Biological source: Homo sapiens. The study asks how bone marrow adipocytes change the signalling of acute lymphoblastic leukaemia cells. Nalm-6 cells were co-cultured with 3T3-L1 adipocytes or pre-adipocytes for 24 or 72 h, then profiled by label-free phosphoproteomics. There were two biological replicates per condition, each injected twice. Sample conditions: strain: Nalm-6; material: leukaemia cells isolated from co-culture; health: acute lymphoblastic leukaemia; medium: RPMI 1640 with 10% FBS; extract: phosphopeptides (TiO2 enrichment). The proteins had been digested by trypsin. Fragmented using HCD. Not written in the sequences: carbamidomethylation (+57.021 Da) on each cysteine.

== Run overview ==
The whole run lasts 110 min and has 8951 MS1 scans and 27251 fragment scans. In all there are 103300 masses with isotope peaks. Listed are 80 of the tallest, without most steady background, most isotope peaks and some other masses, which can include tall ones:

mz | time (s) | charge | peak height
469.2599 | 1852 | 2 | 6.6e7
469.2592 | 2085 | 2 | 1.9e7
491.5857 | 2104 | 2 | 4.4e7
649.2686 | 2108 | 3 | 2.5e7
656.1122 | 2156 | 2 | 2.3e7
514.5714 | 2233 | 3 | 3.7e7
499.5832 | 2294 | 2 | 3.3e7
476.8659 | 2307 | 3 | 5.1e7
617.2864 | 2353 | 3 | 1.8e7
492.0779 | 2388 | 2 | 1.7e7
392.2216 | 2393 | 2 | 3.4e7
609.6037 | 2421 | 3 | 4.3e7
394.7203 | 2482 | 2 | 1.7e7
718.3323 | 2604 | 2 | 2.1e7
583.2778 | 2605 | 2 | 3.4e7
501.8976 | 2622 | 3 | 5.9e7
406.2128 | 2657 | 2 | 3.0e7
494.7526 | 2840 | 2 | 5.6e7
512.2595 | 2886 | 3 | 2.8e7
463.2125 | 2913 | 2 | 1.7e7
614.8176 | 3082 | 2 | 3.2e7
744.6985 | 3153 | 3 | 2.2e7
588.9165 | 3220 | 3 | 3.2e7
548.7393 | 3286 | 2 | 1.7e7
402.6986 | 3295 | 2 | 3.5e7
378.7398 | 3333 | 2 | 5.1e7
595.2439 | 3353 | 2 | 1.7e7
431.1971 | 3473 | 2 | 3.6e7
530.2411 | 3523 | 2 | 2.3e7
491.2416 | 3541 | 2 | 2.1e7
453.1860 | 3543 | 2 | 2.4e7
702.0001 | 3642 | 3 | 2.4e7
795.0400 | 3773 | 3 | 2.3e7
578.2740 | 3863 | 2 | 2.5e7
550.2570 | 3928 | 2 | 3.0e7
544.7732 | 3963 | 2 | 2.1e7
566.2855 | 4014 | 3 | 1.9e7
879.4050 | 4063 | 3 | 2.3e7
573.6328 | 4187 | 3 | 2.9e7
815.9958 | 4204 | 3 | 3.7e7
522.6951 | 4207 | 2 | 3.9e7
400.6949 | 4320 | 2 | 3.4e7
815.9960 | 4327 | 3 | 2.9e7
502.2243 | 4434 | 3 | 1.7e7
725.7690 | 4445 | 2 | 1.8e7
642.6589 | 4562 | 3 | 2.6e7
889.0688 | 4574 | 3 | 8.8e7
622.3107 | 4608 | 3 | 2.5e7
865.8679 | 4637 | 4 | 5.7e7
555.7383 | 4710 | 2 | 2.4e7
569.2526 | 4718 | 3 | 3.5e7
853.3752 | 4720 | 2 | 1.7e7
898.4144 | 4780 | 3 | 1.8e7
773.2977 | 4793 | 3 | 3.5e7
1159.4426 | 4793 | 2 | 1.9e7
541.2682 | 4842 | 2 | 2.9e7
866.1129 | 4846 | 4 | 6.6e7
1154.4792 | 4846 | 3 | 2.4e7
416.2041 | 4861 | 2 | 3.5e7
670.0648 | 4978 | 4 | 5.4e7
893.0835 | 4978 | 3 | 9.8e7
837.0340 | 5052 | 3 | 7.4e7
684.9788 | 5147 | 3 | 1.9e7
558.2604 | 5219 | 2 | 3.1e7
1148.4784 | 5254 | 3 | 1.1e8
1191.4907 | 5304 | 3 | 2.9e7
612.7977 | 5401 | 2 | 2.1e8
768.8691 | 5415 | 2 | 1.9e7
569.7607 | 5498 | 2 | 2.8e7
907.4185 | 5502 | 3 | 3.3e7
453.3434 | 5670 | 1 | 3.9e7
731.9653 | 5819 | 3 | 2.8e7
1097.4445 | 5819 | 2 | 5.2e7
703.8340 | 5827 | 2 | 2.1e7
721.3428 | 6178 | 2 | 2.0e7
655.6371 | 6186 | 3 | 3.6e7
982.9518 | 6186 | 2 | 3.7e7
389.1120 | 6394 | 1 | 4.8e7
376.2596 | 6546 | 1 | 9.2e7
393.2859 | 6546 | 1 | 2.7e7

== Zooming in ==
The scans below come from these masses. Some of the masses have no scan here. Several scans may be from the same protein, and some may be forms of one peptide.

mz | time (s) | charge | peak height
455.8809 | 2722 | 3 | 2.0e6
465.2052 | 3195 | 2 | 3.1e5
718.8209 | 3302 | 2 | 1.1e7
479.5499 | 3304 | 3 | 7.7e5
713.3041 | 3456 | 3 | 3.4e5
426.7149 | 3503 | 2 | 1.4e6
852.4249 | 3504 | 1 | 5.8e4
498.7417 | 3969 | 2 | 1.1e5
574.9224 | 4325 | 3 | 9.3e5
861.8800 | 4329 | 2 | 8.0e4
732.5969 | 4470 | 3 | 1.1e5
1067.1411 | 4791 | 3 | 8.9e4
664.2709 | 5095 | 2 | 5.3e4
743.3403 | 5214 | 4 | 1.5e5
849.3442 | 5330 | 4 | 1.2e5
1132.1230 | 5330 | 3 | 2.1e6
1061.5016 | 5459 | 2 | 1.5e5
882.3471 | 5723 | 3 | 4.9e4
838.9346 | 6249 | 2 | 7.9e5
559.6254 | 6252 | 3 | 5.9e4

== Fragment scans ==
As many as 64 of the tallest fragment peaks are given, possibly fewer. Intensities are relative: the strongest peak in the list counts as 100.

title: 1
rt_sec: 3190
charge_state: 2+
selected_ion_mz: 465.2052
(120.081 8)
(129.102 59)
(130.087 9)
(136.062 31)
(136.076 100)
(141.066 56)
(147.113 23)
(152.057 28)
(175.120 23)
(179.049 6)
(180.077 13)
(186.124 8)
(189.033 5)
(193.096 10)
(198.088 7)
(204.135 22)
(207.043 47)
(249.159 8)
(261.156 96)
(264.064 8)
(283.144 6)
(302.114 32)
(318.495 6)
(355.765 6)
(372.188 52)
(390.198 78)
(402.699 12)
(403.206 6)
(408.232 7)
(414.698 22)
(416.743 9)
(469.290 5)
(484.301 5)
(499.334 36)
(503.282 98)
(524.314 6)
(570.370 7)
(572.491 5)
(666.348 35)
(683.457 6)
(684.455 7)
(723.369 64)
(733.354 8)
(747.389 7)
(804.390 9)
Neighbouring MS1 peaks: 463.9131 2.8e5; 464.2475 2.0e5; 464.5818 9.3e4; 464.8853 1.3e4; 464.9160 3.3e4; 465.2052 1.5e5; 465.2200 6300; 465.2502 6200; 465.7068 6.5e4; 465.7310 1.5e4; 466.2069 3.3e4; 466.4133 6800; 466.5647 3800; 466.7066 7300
Peak assignments: nothing assigned
Best match: no peptide assigned

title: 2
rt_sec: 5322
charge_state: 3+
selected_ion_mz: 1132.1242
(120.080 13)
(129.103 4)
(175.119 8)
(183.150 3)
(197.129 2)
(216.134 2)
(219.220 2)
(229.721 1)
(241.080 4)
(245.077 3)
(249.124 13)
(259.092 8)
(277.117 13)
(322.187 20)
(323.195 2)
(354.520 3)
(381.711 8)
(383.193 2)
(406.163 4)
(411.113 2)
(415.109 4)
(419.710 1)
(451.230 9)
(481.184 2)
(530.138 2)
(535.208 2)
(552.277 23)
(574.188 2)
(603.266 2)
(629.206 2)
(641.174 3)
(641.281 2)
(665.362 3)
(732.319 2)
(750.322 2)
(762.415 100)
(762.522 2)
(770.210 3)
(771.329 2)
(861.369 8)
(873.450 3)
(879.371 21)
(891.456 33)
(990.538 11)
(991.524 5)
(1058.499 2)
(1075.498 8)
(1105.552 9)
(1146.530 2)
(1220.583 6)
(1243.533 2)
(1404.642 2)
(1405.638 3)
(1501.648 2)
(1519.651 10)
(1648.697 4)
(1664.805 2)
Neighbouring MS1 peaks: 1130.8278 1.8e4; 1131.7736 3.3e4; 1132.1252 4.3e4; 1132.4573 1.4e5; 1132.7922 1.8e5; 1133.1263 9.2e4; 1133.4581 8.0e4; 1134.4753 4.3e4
Peak assignments:
- y1 +R, 175.119
- y2 +F, 322.187
- y3 +E, 451.230
- y4 +T, 552.277
- y5 +I, 665.362
- y6 +P, 762.415
- y6++, 381.711
- y7 +E, 891.456
- y8 +V, 990.538
- y9 +D, 1105.552
- y10 +D, 1220.583
- b2 +FE, 277.117
- b3 +E, 406.163
- b4 +E, 535.208
- b6 +SK, 750.322
- b7 +E, 879.371
- b9 +PV, 1075.498
- b10 +A, 1146.530
- b13 +DEE, 1519.651
- b14 +E, 1648.697
- y7-H2O, 873.450
- y12-H3PO4, 1404.642
- b6-H2O, 732.319
- b7-H2O, 861.369
- b11-H2O, 1243.533
- b13-H2O, 1501.648
- a2, 249.124
- PV internal, 197.129
- SK internal, 216.134
- EE-H2O internal, 241.080
- DE internal, 245.077
- EE internal, 259.092
- PVAD internal, 383.193
- PVADEE internal, 641.281
- imm. F, 120.080
- y12-H3PO4 M+1, 1405.638
Best match: FEEESKEPVADEEEEDS(ph)DDDVEPITEFR
Conf.: firm
Runners-up: none in contention
Source protein: Methylosome subunit pICln (CLNS1A, P54105)

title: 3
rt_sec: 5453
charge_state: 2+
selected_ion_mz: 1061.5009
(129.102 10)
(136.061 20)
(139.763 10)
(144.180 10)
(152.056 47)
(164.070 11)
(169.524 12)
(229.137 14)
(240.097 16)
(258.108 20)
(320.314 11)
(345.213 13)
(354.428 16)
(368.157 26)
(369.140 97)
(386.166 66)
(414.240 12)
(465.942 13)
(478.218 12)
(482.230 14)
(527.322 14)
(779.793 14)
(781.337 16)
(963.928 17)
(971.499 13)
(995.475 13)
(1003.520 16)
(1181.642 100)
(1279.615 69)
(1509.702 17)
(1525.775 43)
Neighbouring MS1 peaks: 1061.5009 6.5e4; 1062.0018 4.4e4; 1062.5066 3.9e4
Peak assignments:
- y3 +PTK, 345.213
- y11, 1279.615
- y13 +TE, 1509.702
- b2 +QE, 258.108
- b3 +Q, 386.166
- y1-H2O, 129.102
- y5-H3PO4, 527.322
- y9-H3PO4, 971.499
- y11-H3PO4, 1181.642
- y14-H3PO4, 1525.775
- b2-H2O, 240.097
- b3-H2O, 368.157
- b3-NH3, 369.140
Best match: QEQINTEPLEDTVLS(ph)PTK
Conf.: firm
Runners-up: none in contention
Source protein: DNA-directed RNA polymerase I subunit RPA34 (POLR1G, O15446)

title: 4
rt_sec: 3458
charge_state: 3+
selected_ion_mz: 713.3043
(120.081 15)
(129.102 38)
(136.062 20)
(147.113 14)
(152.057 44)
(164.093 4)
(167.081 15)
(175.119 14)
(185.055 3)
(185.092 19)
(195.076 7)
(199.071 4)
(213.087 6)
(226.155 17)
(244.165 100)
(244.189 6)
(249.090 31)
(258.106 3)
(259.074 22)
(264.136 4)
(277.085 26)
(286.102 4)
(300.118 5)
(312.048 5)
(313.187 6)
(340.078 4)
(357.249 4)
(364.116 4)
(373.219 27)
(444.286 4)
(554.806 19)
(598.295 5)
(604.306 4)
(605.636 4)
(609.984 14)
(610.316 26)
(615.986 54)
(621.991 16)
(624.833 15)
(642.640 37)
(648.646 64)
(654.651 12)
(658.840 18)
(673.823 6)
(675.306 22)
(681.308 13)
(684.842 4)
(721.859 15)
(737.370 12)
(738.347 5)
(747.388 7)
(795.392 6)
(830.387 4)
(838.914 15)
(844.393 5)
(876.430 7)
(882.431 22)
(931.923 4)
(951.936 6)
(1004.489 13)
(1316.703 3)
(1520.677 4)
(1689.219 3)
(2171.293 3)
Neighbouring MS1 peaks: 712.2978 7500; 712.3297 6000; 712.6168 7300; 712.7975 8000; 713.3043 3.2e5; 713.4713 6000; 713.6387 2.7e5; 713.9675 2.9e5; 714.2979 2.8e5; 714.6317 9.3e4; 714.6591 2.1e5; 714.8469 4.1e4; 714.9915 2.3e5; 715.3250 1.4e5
Peak assignments:
- y1 +K, 147.113
- y2 +P, 244.165
- y3 +L, 357.249
- y4 +S, 444.286
- y7 +SSE, 747.388
- y8 +E, 876.430
- y9 +Q, 1004.489
- y11++ +SK, 610.316
- y12++ +P, 658.840
- b2 +M(ox)E, 277.085
- b3 +S, 364.116
- y1-H2O, 129.102
- y2-H2O, 226.155
- y14-H3PO4++, 721.859
- y15-H3PO4++, 795.392
- y16-H3PO4++, 838.914
- y17-H3PO4++, 882.431
- b2-CH4SO, 213.087
- b2-H2O, 259.074
- b3-CH4SO, 300.118
- a2, 249.090
- PSK internal, 313.187
- imm. F, 120.081
Best match: M(ox)ESSFGS(ph)PSKQESSESLPK
Conf.: firm
Runners-up: none in contention
Source protein: Activating transcription factor 7-interacting protein 1 (ATF7IP, Q6VMQ6)

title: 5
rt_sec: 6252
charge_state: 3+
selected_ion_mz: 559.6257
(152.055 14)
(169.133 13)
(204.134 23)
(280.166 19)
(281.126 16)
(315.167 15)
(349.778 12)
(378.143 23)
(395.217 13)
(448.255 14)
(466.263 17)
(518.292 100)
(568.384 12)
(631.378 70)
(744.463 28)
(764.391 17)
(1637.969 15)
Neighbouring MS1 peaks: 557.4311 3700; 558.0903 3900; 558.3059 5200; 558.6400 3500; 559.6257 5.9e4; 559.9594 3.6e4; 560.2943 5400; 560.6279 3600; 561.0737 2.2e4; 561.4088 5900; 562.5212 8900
Peak assignments:
- y2 +GK, 204.134
- y5 +SNL, 518.292
- y6 +I, 631.378
- y7 +L, 744.463
- b3 +S(ph)PI, 378.143
- b3-H3PO4, 280.166
- b5-H3PO4, 466.263
- b9-H3PO4, 764.391
- ISN internal, 315.167
Best match: S(ph)PISVPGGSALISNLGK
Conf.: good
Runners-up: none in contention
Source protein: Host cell factor 1 (HCFC1, P51610)

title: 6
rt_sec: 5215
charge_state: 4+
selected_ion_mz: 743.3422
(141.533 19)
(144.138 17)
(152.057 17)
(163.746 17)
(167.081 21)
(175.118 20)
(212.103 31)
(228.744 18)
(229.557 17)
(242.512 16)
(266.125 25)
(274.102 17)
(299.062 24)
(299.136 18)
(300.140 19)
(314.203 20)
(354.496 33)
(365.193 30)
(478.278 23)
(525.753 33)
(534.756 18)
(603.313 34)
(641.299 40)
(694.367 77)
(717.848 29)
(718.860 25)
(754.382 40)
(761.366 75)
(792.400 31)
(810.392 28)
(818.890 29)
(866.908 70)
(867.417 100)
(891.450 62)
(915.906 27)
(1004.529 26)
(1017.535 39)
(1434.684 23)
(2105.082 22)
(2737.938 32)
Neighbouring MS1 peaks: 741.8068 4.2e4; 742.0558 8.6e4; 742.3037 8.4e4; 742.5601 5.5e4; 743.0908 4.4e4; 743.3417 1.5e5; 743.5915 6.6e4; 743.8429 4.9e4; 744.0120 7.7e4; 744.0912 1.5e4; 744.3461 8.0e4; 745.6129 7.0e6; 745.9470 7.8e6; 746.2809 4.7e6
Peak assignments:
- y1 +R, 175.118
- y16++, 915.906
- b3 +AGH, 266.125
- b4 +V, 365.193
- b5 +L, 478.278
- b12++, 534.756
- y6-H3PO4, 641.299
- y7-H3PO4, 754.382
- y8-H3PO4, 891.450
- y9-H3PO4, 1004.529
- y13-H3PO4, 1434.684
- y13-H3PO4++, 717.848
- y14-H3PO4++, 761.366
- y16-H3PO4++, 866.908
- b9-H2O, 792.400
- b12-H2O++, 525.753
- PN internal, 212.103
- PNS internal, 299.136
- PMA internal, 300.140
- y16-H3PO4++ M+1, 867.417
Best match: AGHVLSSSAGNSAPNSPMAMLHIGS(ph)NPER with an M+1 precursor
Conf.: good
Runners-up: none in contention
Source protein: Transcription factor EB (TFEB, P19484)

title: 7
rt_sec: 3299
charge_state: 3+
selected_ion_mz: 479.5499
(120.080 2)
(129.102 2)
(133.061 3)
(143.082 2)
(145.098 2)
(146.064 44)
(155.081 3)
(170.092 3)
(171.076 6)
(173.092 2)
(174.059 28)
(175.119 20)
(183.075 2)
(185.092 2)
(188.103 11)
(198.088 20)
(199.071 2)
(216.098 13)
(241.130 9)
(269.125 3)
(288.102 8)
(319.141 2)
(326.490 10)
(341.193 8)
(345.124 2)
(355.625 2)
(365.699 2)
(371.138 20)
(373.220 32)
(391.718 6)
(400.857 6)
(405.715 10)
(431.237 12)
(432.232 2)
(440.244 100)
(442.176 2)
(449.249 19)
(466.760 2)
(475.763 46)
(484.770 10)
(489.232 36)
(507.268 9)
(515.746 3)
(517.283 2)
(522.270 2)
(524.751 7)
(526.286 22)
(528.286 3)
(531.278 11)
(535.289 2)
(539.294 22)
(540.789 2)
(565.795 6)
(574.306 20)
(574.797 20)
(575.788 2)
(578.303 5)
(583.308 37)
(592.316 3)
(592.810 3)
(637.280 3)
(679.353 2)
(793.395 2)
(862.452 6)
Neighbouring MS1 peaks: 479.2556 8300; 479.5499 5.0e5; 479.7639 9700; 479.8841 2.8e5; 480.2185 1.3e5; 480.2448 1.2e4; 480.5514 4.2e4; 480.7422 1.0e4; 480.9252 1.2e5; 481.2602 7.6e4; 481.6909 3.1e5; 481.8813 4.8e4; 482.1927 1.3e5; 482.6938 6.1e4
Peak assignments:
- y1 +R, 175.119
- y3 +PT, 373.220
- y5++ +PS(ph), 319.141
- y8++ +PSR, 489.232
- y9++ +A, 524.751
- b1 +(ac)-M, 174.059
- b2 +N, 288.102
- y5-H3PO4, 539.294
- y7-H3PO4++, 391.718
- y8-H3PO4++, 440.244
- y9-H3PO4++, 475.763
- y9-H2O++, 515.746
- y10-H3PO4++, 526.286
- y11-H3PO4++, 583.308
- b3-H2O, 371.138
- b4-H2O, 442.176
- a1, 146.064
- TA-CO internal, 145.098
- TA-H2O internal, 155.081
- TA internal, 173.092
- PS internal, 185.092
- NT-CO internal, 188.103
- NT-H2O internal, 198.088
- NT internal, 216.098
- PSR internal, 341.193
Best match: (ac)-MNTAPSRPS(ph)PTR
Conf.: firm
Runners-up: none in contention
Source protein: Nuclear receptor coactivator 5 (NCOA5, Q9HCD5)

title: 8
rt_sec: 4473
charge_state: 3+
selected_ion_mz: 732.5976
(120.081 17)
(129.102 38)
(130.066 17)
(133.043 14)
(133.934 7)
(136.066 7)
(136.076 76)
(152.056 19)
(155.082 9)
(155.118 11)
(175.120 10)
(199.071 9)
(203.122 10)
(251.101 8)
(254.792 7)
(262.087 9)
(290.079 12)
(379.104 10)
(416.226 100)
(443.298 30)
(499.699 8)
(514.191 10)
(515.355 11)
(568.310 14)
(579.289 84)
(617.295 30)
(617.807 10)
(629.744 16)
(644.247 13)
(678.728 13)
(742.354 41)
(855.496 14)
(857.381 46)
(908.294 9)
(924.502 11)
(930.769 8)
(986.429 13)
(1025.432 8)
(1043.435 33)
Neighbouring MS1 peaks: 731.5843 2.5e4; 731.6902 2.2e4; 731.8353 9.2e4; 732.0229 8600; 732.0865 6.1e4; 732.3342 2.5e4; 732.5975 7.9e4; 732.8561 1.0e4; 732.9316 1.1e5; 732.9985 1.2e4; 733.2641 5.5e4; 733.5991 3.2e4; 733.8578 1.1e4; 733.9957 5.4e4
Peak assignments:
- y1 +R, 175.120
- y4 +GPS, 416.226
- y5 +Y, 579.289
- y6 +Y, 742.354
- y7 +D, 857.381
- y8 +E, 986.429
- y9 +G, 1043.435
- b2 +CE, 290.079
- y9-H2O, 1025.432
- b5-H3PO4, 644.247
- b7-H3PO4, 908.294
- b11-H3PO4++, 678.728
- a1, 133.043
- a2, 262.087
- GP internal, 155.082
- imm. F, 120.081
- imm. Y, 136.076
Best match: CEERS(ph)PS(ph)FGEDYYGPSR
Conf.: firm
Runners-up: none in contention
Source protein: Dual specificity protein kinase CLK3 (CLK3, P49761)

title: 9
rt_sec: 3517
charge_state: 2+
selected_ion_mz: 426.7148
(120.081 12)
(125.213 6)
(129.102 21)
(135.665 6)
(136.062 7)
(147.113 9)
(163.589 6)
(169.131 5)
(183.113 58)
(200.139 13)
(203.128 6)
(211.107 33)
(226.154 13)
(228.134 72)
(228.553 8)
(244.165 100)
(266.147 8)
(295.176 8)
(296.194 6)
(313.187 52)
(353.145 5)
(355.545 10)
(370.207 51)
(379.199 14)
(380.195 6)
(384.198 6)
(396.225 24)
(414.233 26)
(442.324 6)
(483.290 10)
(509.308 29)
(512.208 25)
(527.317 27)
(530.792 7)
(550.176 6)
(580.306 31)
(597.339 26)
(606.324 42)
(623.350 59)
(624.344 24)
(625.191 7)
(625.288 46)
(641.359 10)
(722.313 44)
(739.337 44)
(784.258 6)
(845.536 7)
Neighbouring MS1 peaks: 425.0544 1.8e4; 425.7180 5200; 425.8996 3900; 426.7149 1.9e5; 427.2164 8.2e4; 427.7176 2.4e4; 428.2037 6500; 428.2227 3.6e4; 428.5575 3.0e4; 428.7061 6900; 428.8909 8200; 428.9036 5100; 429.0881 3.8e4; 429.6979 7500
Peak assignments:
- y1 +K, 147.113
- y2 +P, 244.165
- y4 +TS(ph), 512.208
- y5 +L, 625.288
- y6 +N, 739.337
- b2 +LN, 228.134
- y1-H2O, 129.102
- y2-H2O, 226.154
- y3-H3PO4, 313.187
- y4-H3PO4, 414.233
- y5-H3PO4, 527.317
- y6-H3PO4, 641.359
- y6-NH3, 722.313
- b2-NH3, 211.107
- a2, 200.139
Best match: LNLTS(ph)PK
Conf.: good
Runners-up: none in contention
Source protein: Ankyrin repeat and KH domain-containing protein 1 (ANKHD1, Q8IWZ3)

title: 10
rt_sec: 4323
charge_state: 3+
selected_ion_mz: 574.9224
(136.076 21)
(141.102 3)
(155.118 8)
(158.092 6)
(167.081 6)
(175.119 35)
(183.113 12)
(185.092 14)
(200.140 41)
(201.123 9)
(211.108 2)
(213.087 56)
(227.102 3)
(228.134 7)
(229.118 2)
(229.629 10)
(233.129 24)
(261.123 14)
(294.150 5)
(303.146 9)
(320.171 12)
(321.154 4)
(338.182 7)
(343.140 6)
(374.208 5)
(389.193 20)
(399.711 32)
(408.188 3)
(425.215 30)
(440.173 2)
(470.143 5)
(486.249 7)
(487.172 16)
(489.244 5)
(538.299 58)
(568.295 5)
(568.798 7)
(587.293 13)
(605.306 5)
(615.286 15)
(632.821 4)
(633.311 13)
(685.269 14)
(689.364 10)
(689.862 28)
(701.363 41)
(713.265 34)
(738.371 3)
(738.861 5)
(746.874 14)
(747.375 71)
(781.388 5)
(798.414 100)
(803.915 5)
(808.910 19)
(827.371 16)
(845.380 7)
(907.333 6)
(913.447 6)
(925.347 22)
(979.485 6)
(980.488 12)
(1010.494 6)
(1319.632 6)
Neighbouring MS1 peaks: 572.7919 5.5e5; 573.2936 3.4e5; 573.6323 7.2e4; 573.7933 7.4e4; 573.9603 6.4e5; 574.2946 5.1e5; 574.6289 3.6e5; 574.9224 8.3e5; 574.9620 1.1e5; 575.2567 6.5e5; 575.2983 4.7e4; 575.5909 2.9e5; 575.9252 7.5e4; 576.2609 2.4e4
Peak assignments:
- y1 +R, 175.119
- y2 +Y, 338.182
- y3 +S, 425.215
- y4 +L, 538.299
- y5 +Y, 701.363
- y6 +P, 798.414
- y6++, 399.711
- y7 +D, 913.447
- y8 +P, 1010.494
- b2 +YR, 320.171
- b3 +S(ph), 487.172
- b5 +PE, 713.265
- b7 +PD, 925.347
- y1-NH3, 158.092
- y2-NH3, 321.154
- y3-NH3, 408.188
- y6-NH3, 781.388
- b2-NH3, 303.146
- b3-H3PO4, 389.193
- b3-NH3, 470.143
- b4-H3PO4, 486.249
- b5-H3PO4, 615.286
- b7-H3PO4, 827.371
- b7-H2O, 907.333
- a5, 685.269
- LS-H2O internal, 183.113
- PD-CO internal, 185.092
- LS internal, 201.123
- PD internal, 213.087
- PE internal, 227.102
- PY-CO internal, 233.129
- PY internal, 261.123
- PYL internal, 374.208
- imm. Y, 136.076
Best match: YRS(ph)PEPDPYLSYR
Conf.: firm
Runners-up: none in contention
Source protein: Dual specificity protein kinase CLK3 (CLK3, P49761)

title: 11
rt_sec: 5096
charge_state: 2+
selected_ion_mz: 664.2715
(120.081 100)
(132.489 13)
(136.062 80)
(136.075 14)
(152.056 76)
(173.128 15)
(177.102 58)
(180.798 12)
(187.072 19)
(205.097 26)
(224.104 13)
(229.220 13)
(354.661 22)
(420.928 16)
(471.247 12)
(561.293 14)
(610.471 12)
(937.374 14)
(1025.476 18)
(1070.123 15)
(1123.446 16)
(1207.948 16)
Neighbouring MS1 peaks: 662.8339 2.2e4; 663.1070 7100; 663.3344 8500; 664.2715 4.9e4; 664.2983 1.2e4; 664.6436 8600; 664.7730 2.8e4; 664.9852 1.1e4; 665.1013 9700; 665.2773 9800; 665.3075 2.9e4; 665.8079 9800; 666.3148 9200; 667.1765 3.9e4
Peak assignments:
- y7, 937.374
- y9 +GE, 1123.446
- b2 +GF, 205.097
- y9-H3PO4, 1025.476
- a2, 177.102
- GE internal, 187.072
- imm. F, 120.081
- imm. Y, 136.075
Best match: GFGEYSRS(ph)PTF
Conf.: tentative
Runners-up: GFGEYSRSPT(ph)F (speculative); GFGEYS(ph)RSPTF (speculative)
Source protein: BRCA1-A complex subunit Abraxas 1 (ABRAXAS1, Q6UWZ7), if the peptide is right

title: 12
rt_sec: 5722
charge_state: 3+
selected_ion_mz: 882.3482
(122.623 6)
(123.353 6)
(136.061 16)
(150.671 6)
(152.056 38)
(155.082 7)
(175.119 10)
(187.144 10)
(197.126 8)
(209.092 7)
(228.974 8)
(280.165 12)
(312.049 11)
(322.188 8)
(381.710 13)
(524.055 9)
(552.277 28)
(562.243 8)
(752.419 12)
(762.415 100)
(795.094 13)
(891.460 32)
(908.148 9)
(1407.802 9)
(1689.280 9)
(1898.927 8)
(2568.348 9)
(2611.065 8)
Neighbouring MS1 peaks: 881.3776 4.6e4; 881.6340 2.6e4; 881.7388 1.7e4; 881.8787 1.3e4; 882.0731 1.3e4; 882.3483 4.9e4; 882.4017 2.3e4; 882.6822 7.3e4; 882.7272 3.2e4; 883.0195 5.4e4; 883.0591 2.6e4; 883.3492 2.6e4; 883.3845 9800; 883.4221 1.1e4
Compared with scan 2, the neutral mass is about 749.33 Da lighter. Recurring here: scan 2's y1, y2, y4, y6, y6++ and y7.
Peak assignments:
- y1 +R, 175.119
- y2 +F, 322.188
- y4 +TE, 552.277
- y6 +PI, 762.415
- y6++, 381.710
- y7 +E, 891.460
- b2-H2O, 209.092
Best match: EPVADEEEEDS(ph)DDDVEPITEFR
Conf.: tentative
Runners-up: none in contention
Source protein: Methylosome subunit pICln (CLNS1A, P54105), if the peptide is right

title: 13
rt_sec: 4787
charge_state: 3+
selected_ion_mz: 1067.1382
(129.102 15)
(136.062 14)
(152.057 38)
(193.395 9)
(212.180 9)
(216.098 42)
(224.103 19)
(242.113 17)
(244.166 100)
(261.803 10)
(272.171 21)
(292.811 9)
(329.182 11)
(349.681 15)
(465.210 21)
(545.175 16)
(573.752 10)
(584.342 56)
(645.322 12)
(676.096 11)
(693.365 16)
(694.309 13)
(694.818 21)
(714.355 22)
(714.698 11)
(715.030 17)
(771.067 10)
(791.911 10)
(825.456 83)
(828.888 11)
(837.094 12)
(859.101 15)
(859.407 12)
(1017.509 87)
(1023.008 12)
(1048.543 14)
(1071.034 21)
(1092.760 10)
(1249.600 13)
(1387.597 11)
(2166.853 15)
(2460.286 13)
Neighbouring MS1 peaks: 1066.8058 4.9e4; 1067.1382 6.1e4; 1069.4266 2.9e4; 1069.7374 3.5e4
Peak assignments:
- y2 +PK, 244.166
- y6, 584.342
- y9 +PGS, 825.456
- y15++, 694.309
- b2 +TN, 216.098
- b3 +L, 329.182
- b6 +TSQ, 645.322
- y1-H2O, 129.102
- y12-H3PO4, 1048.543
- PGS-H2O internal, 224.103
- PGS internal, 242.113
Best match: TNLTSQSSTTNLPGS(ph)PGSPGSPGS(ph)PGSPGSVPK with an M+2 precursor
Conf.: speculative
Runners-up: TNLTSQSSTTNLPGSPGS(ph)PGSPGS(ph)PGSPGSVPK with an M+2 precursor (speculative); TNLTSQSSTTNLPGSPGSPGS(ph)PGS(ph)PGSPGSVPK with an M+2 precursor (speculative); TNLTS(ph)QSSTTNLPGSPGSPGSPGS(ph)PGSPGSVPK with an M+2 precursor (speculative)
Source protein: Serine/threonine-protein phosphatase 4 regulatory subunit 3A (PPP4R3A, Q6IN85), if the peptide is right

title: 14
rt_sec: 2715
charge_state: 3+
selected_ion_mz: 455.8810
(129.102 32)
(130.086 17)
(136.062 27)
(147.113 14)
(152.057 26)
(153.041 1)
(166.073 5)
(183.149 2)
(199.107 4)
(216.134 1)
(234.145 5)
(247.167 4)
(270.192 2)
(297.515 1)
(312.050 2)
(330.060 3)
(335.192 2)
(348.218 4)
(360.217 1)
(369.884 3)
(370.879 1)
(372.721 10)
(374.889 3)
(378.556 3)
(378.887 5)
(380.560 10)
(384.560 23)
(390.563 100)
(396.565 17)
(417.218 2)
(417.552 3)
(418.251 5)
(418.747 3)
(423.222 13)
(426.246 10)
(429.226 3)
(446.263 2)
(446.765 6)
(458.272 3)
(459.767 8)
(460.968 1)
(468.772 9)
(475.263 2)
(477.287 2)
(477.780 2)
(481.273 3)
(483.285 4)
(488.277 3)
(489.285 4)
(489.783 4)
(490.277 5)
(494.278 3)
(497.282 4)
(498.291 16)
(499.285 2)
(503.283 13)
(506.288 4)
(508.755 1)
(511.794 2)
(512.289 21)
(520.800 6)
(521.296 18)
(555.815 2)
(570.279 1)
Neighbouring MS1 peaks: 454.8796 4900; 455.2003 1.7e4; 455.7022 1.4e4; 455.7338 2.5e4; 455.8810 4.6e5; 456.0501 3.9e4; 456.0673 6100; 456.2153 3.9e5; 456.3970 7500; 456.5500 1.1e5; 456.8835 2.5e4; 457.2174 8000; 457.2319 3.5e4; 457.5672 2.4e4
Peak assignments:
- y1 +K, 147.113
- y2 +S, 234.145
- y3 +T, 335.192
- b2 +RL, 270.192
- y1-H2O, 129.102
- y1-NH3, 130.086
- y2-H2O, 216.134
- y7-H3PO4++, 372.721
- b4-H3PO4, 426.246
- b6-H3PO4++, 348.218
- precursor-H3PO4+++, 423.222
Best match: RLSS(ph)LRAS(ph)TSK
Conf.: tentative
Runners-up: RLS(ph)SLRAS(ph)TSK (speculative)
Source protein: Small ribosomal subunit protein eS6 (RPS6, P62753)

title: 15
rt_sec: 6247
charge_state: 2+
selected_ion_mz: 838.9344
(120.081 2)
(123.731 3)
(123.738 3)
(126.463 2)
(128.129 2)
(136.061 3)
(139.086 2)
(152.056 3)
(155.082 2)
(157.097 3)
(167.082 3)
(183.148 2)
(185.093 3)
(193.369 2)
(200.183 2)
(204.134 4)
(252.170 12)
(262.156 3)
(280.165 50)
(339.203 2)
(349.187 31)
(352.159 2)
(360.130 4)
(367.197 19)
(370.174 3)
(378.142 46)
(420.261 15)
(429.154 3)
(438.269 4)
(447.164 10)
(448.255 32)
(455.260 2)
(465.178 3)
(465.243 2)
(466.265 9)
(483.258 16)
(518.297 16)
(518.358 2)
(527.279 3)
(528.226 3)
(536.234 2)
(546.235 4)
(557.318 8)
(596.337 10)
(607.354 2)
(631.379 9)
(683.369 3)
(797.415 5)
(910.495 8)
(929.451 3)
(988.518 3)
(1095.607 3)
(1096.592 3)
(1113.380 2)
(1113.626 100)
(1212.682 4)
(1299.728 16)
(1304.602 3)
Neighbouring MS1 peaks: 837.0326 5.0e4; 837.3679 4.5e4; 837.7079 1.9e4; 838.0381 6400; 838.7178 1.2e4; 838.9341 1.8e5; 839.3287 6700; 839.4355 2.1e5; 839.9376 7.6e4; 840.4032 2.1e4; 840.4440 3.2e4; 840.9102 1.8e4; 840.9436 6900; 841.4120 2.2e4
The same neutral mass as scan 5, at another charge and at about the same time. Shared peaks include scan 5's b3, y2, y5 and y6.
Peak assignments:
- y2 +GK, 204.134
- y5 +SNL, 518.297
- y6 +I, 631.379
- y12, 1113.626
- y12++, 557.318
- y13 +V, 1212.682
- y14 +S, 1299.728
- b3 +S(ph)PI, 378.142
- b4 +S, 465.178
- y12-H2O, 1095.607
- y12-NH3, 1096.592
- b2-H3PO4, 167.082
- b3-H3PO4, 280.165
- b3-H2O, 360.130
- b4-H3PO4, 367.197
- b4-H2O, 447.164
- b5-H3PO4, 466.265
- b5-H2O, 546.235
- PG internal, 155.082
- PGGSA internal, 370.174
- PGGSAL internal, 483.258
Best match: S(ph)PISVPGGSALISNLGK
Conf.: good
Runners-up: none in contention
Source protein: Host cell factor 1 (HCFC1, P51610)

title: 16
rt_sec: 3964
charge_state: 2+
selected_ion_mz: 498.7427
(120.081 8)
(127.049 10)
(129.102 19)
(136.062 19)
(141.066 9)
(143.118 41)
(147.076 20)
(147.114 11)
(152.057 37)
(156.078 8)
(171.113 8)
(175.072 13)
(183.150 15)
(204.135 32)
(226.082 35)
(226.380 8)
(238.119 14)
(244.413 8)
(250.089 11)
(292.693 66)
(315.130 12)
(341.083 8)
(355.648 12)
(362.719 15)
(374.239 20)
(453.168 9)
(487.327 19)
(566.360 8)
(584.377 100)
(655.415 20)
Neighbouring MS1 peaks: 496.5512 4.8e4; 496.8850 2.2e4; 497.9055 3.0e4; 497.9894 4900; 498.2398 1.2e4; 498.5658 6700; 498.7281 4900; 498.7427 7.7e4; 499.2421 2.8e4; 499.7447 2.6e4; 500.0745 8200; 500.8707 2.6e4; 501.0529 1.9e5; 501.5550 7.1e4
Peak assignments:
- y1 +K, 147.114
- y2 +G, 204.135
- y4 +GL, 374.239
- y5 +L, 487.327
- y6 +P, 584.377
- y6++, 292.693
- y7 +A, 655.415
- b2 +SS, 175.072
- y1-H2O, 129.102
- y8-H3PO4++, 362.719
- b4-H3PO4, 315.130
- a2, 147.076
- LG-CO internal, 143.118
- LG internal, 171.113
Best match: SSS(ph)APLGLGK
Conf.: good
Runners-up: SS(ph)SAPLGLGK (speculative)
Source protein: Fibrosin-1-like protein (FBRSL1, Q9HCM7)

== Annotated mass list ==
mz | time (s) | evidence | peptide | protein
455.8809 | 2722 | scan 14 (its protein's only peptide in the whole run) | RLSS(ph)LRAS(ph)TSK (site uncertain) | RPS6 (rests on one peptide)
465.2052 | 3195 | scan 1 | not assigned | -
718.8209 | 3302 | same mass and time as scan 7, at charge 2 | (ac)-MNTAPSRPS(ph)PTR | NCOA5
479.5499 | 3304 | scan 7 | (ac)-MNTAPSRPS(ph)PTR | NCOA5
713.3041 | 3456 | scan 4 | M(ox)ESSFGS(ph)PSKQESSESLPK | ATF7IP
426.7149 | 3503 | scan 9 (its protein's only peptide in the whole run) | LNLTS(ph)PK | ANKHD1 (rests on one peptide)
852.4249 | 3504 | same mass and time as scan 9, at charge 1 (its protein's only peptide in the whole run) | LNLTS(ph)PK | ANKHD1 (rests on one peptide)
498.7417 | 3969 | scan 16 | SSS(ph)APLGLGK (site uncertain) | FBRSL1
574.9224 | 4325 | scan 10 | YRS(ph)PEPDPYLSYR | CLK3
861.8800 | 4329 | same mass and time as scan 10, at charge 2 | YRS(ph)PEPDPYLSYR | CLK3
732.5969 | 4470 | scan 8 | CEERS(ph)PS(ph)FGEDYYGPSR | CLK3
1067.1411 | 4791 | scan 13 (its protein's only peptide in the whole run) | TNLTSQSSTTNLPGS(ph)PGSPGSPGS(ph)PGSPGSVPK with an M+2 precursor (only a guess) | PPP4R3A, if the peptide is right (rests on one peptide)
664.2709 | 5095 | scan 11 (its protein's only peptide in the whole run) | GFGEYSRS(ph)PTF (only a guess) | ABRAXAS1, if the peptide is right (rests on one peptide)
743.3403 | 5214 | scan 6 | AGHVLSSSAGNSAPNSPMAMLHIGS(ph)NPER with an M+1 precursor | TFEB
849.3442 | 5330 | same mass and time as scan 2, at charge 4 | FEEESKEPVADEEEEDS(ph)DDDVEPITEFR | CLNS1A
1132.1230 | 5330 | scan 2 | FEEESKEPVADEEEEDS(ph)DDDVEPITEFR | CLNS1A
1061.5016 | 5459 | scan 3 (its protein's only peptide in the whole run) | QEQINTEPLEDTVLS(ph)PTK | POLR1G (rests on one peptide)
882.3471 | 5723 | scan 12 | EPVADEEEEDS(ph)DDDVEPITEFR (uncertain) | CLNS1A, if the peptide is right
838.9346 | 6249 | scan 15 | S(ph)PISVPGGSALISNLGK | HCFC1
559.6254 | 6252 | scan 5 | S(ph)PISVPGGSALISNLGK | HCFC1

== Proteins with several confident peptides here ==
- Scans 8 and 10: 2 peptides of Dual specificity protein kinase CLK3 (CLK3, P49761). These scans cover residues 7-19 and 72-88 of its 490 residues.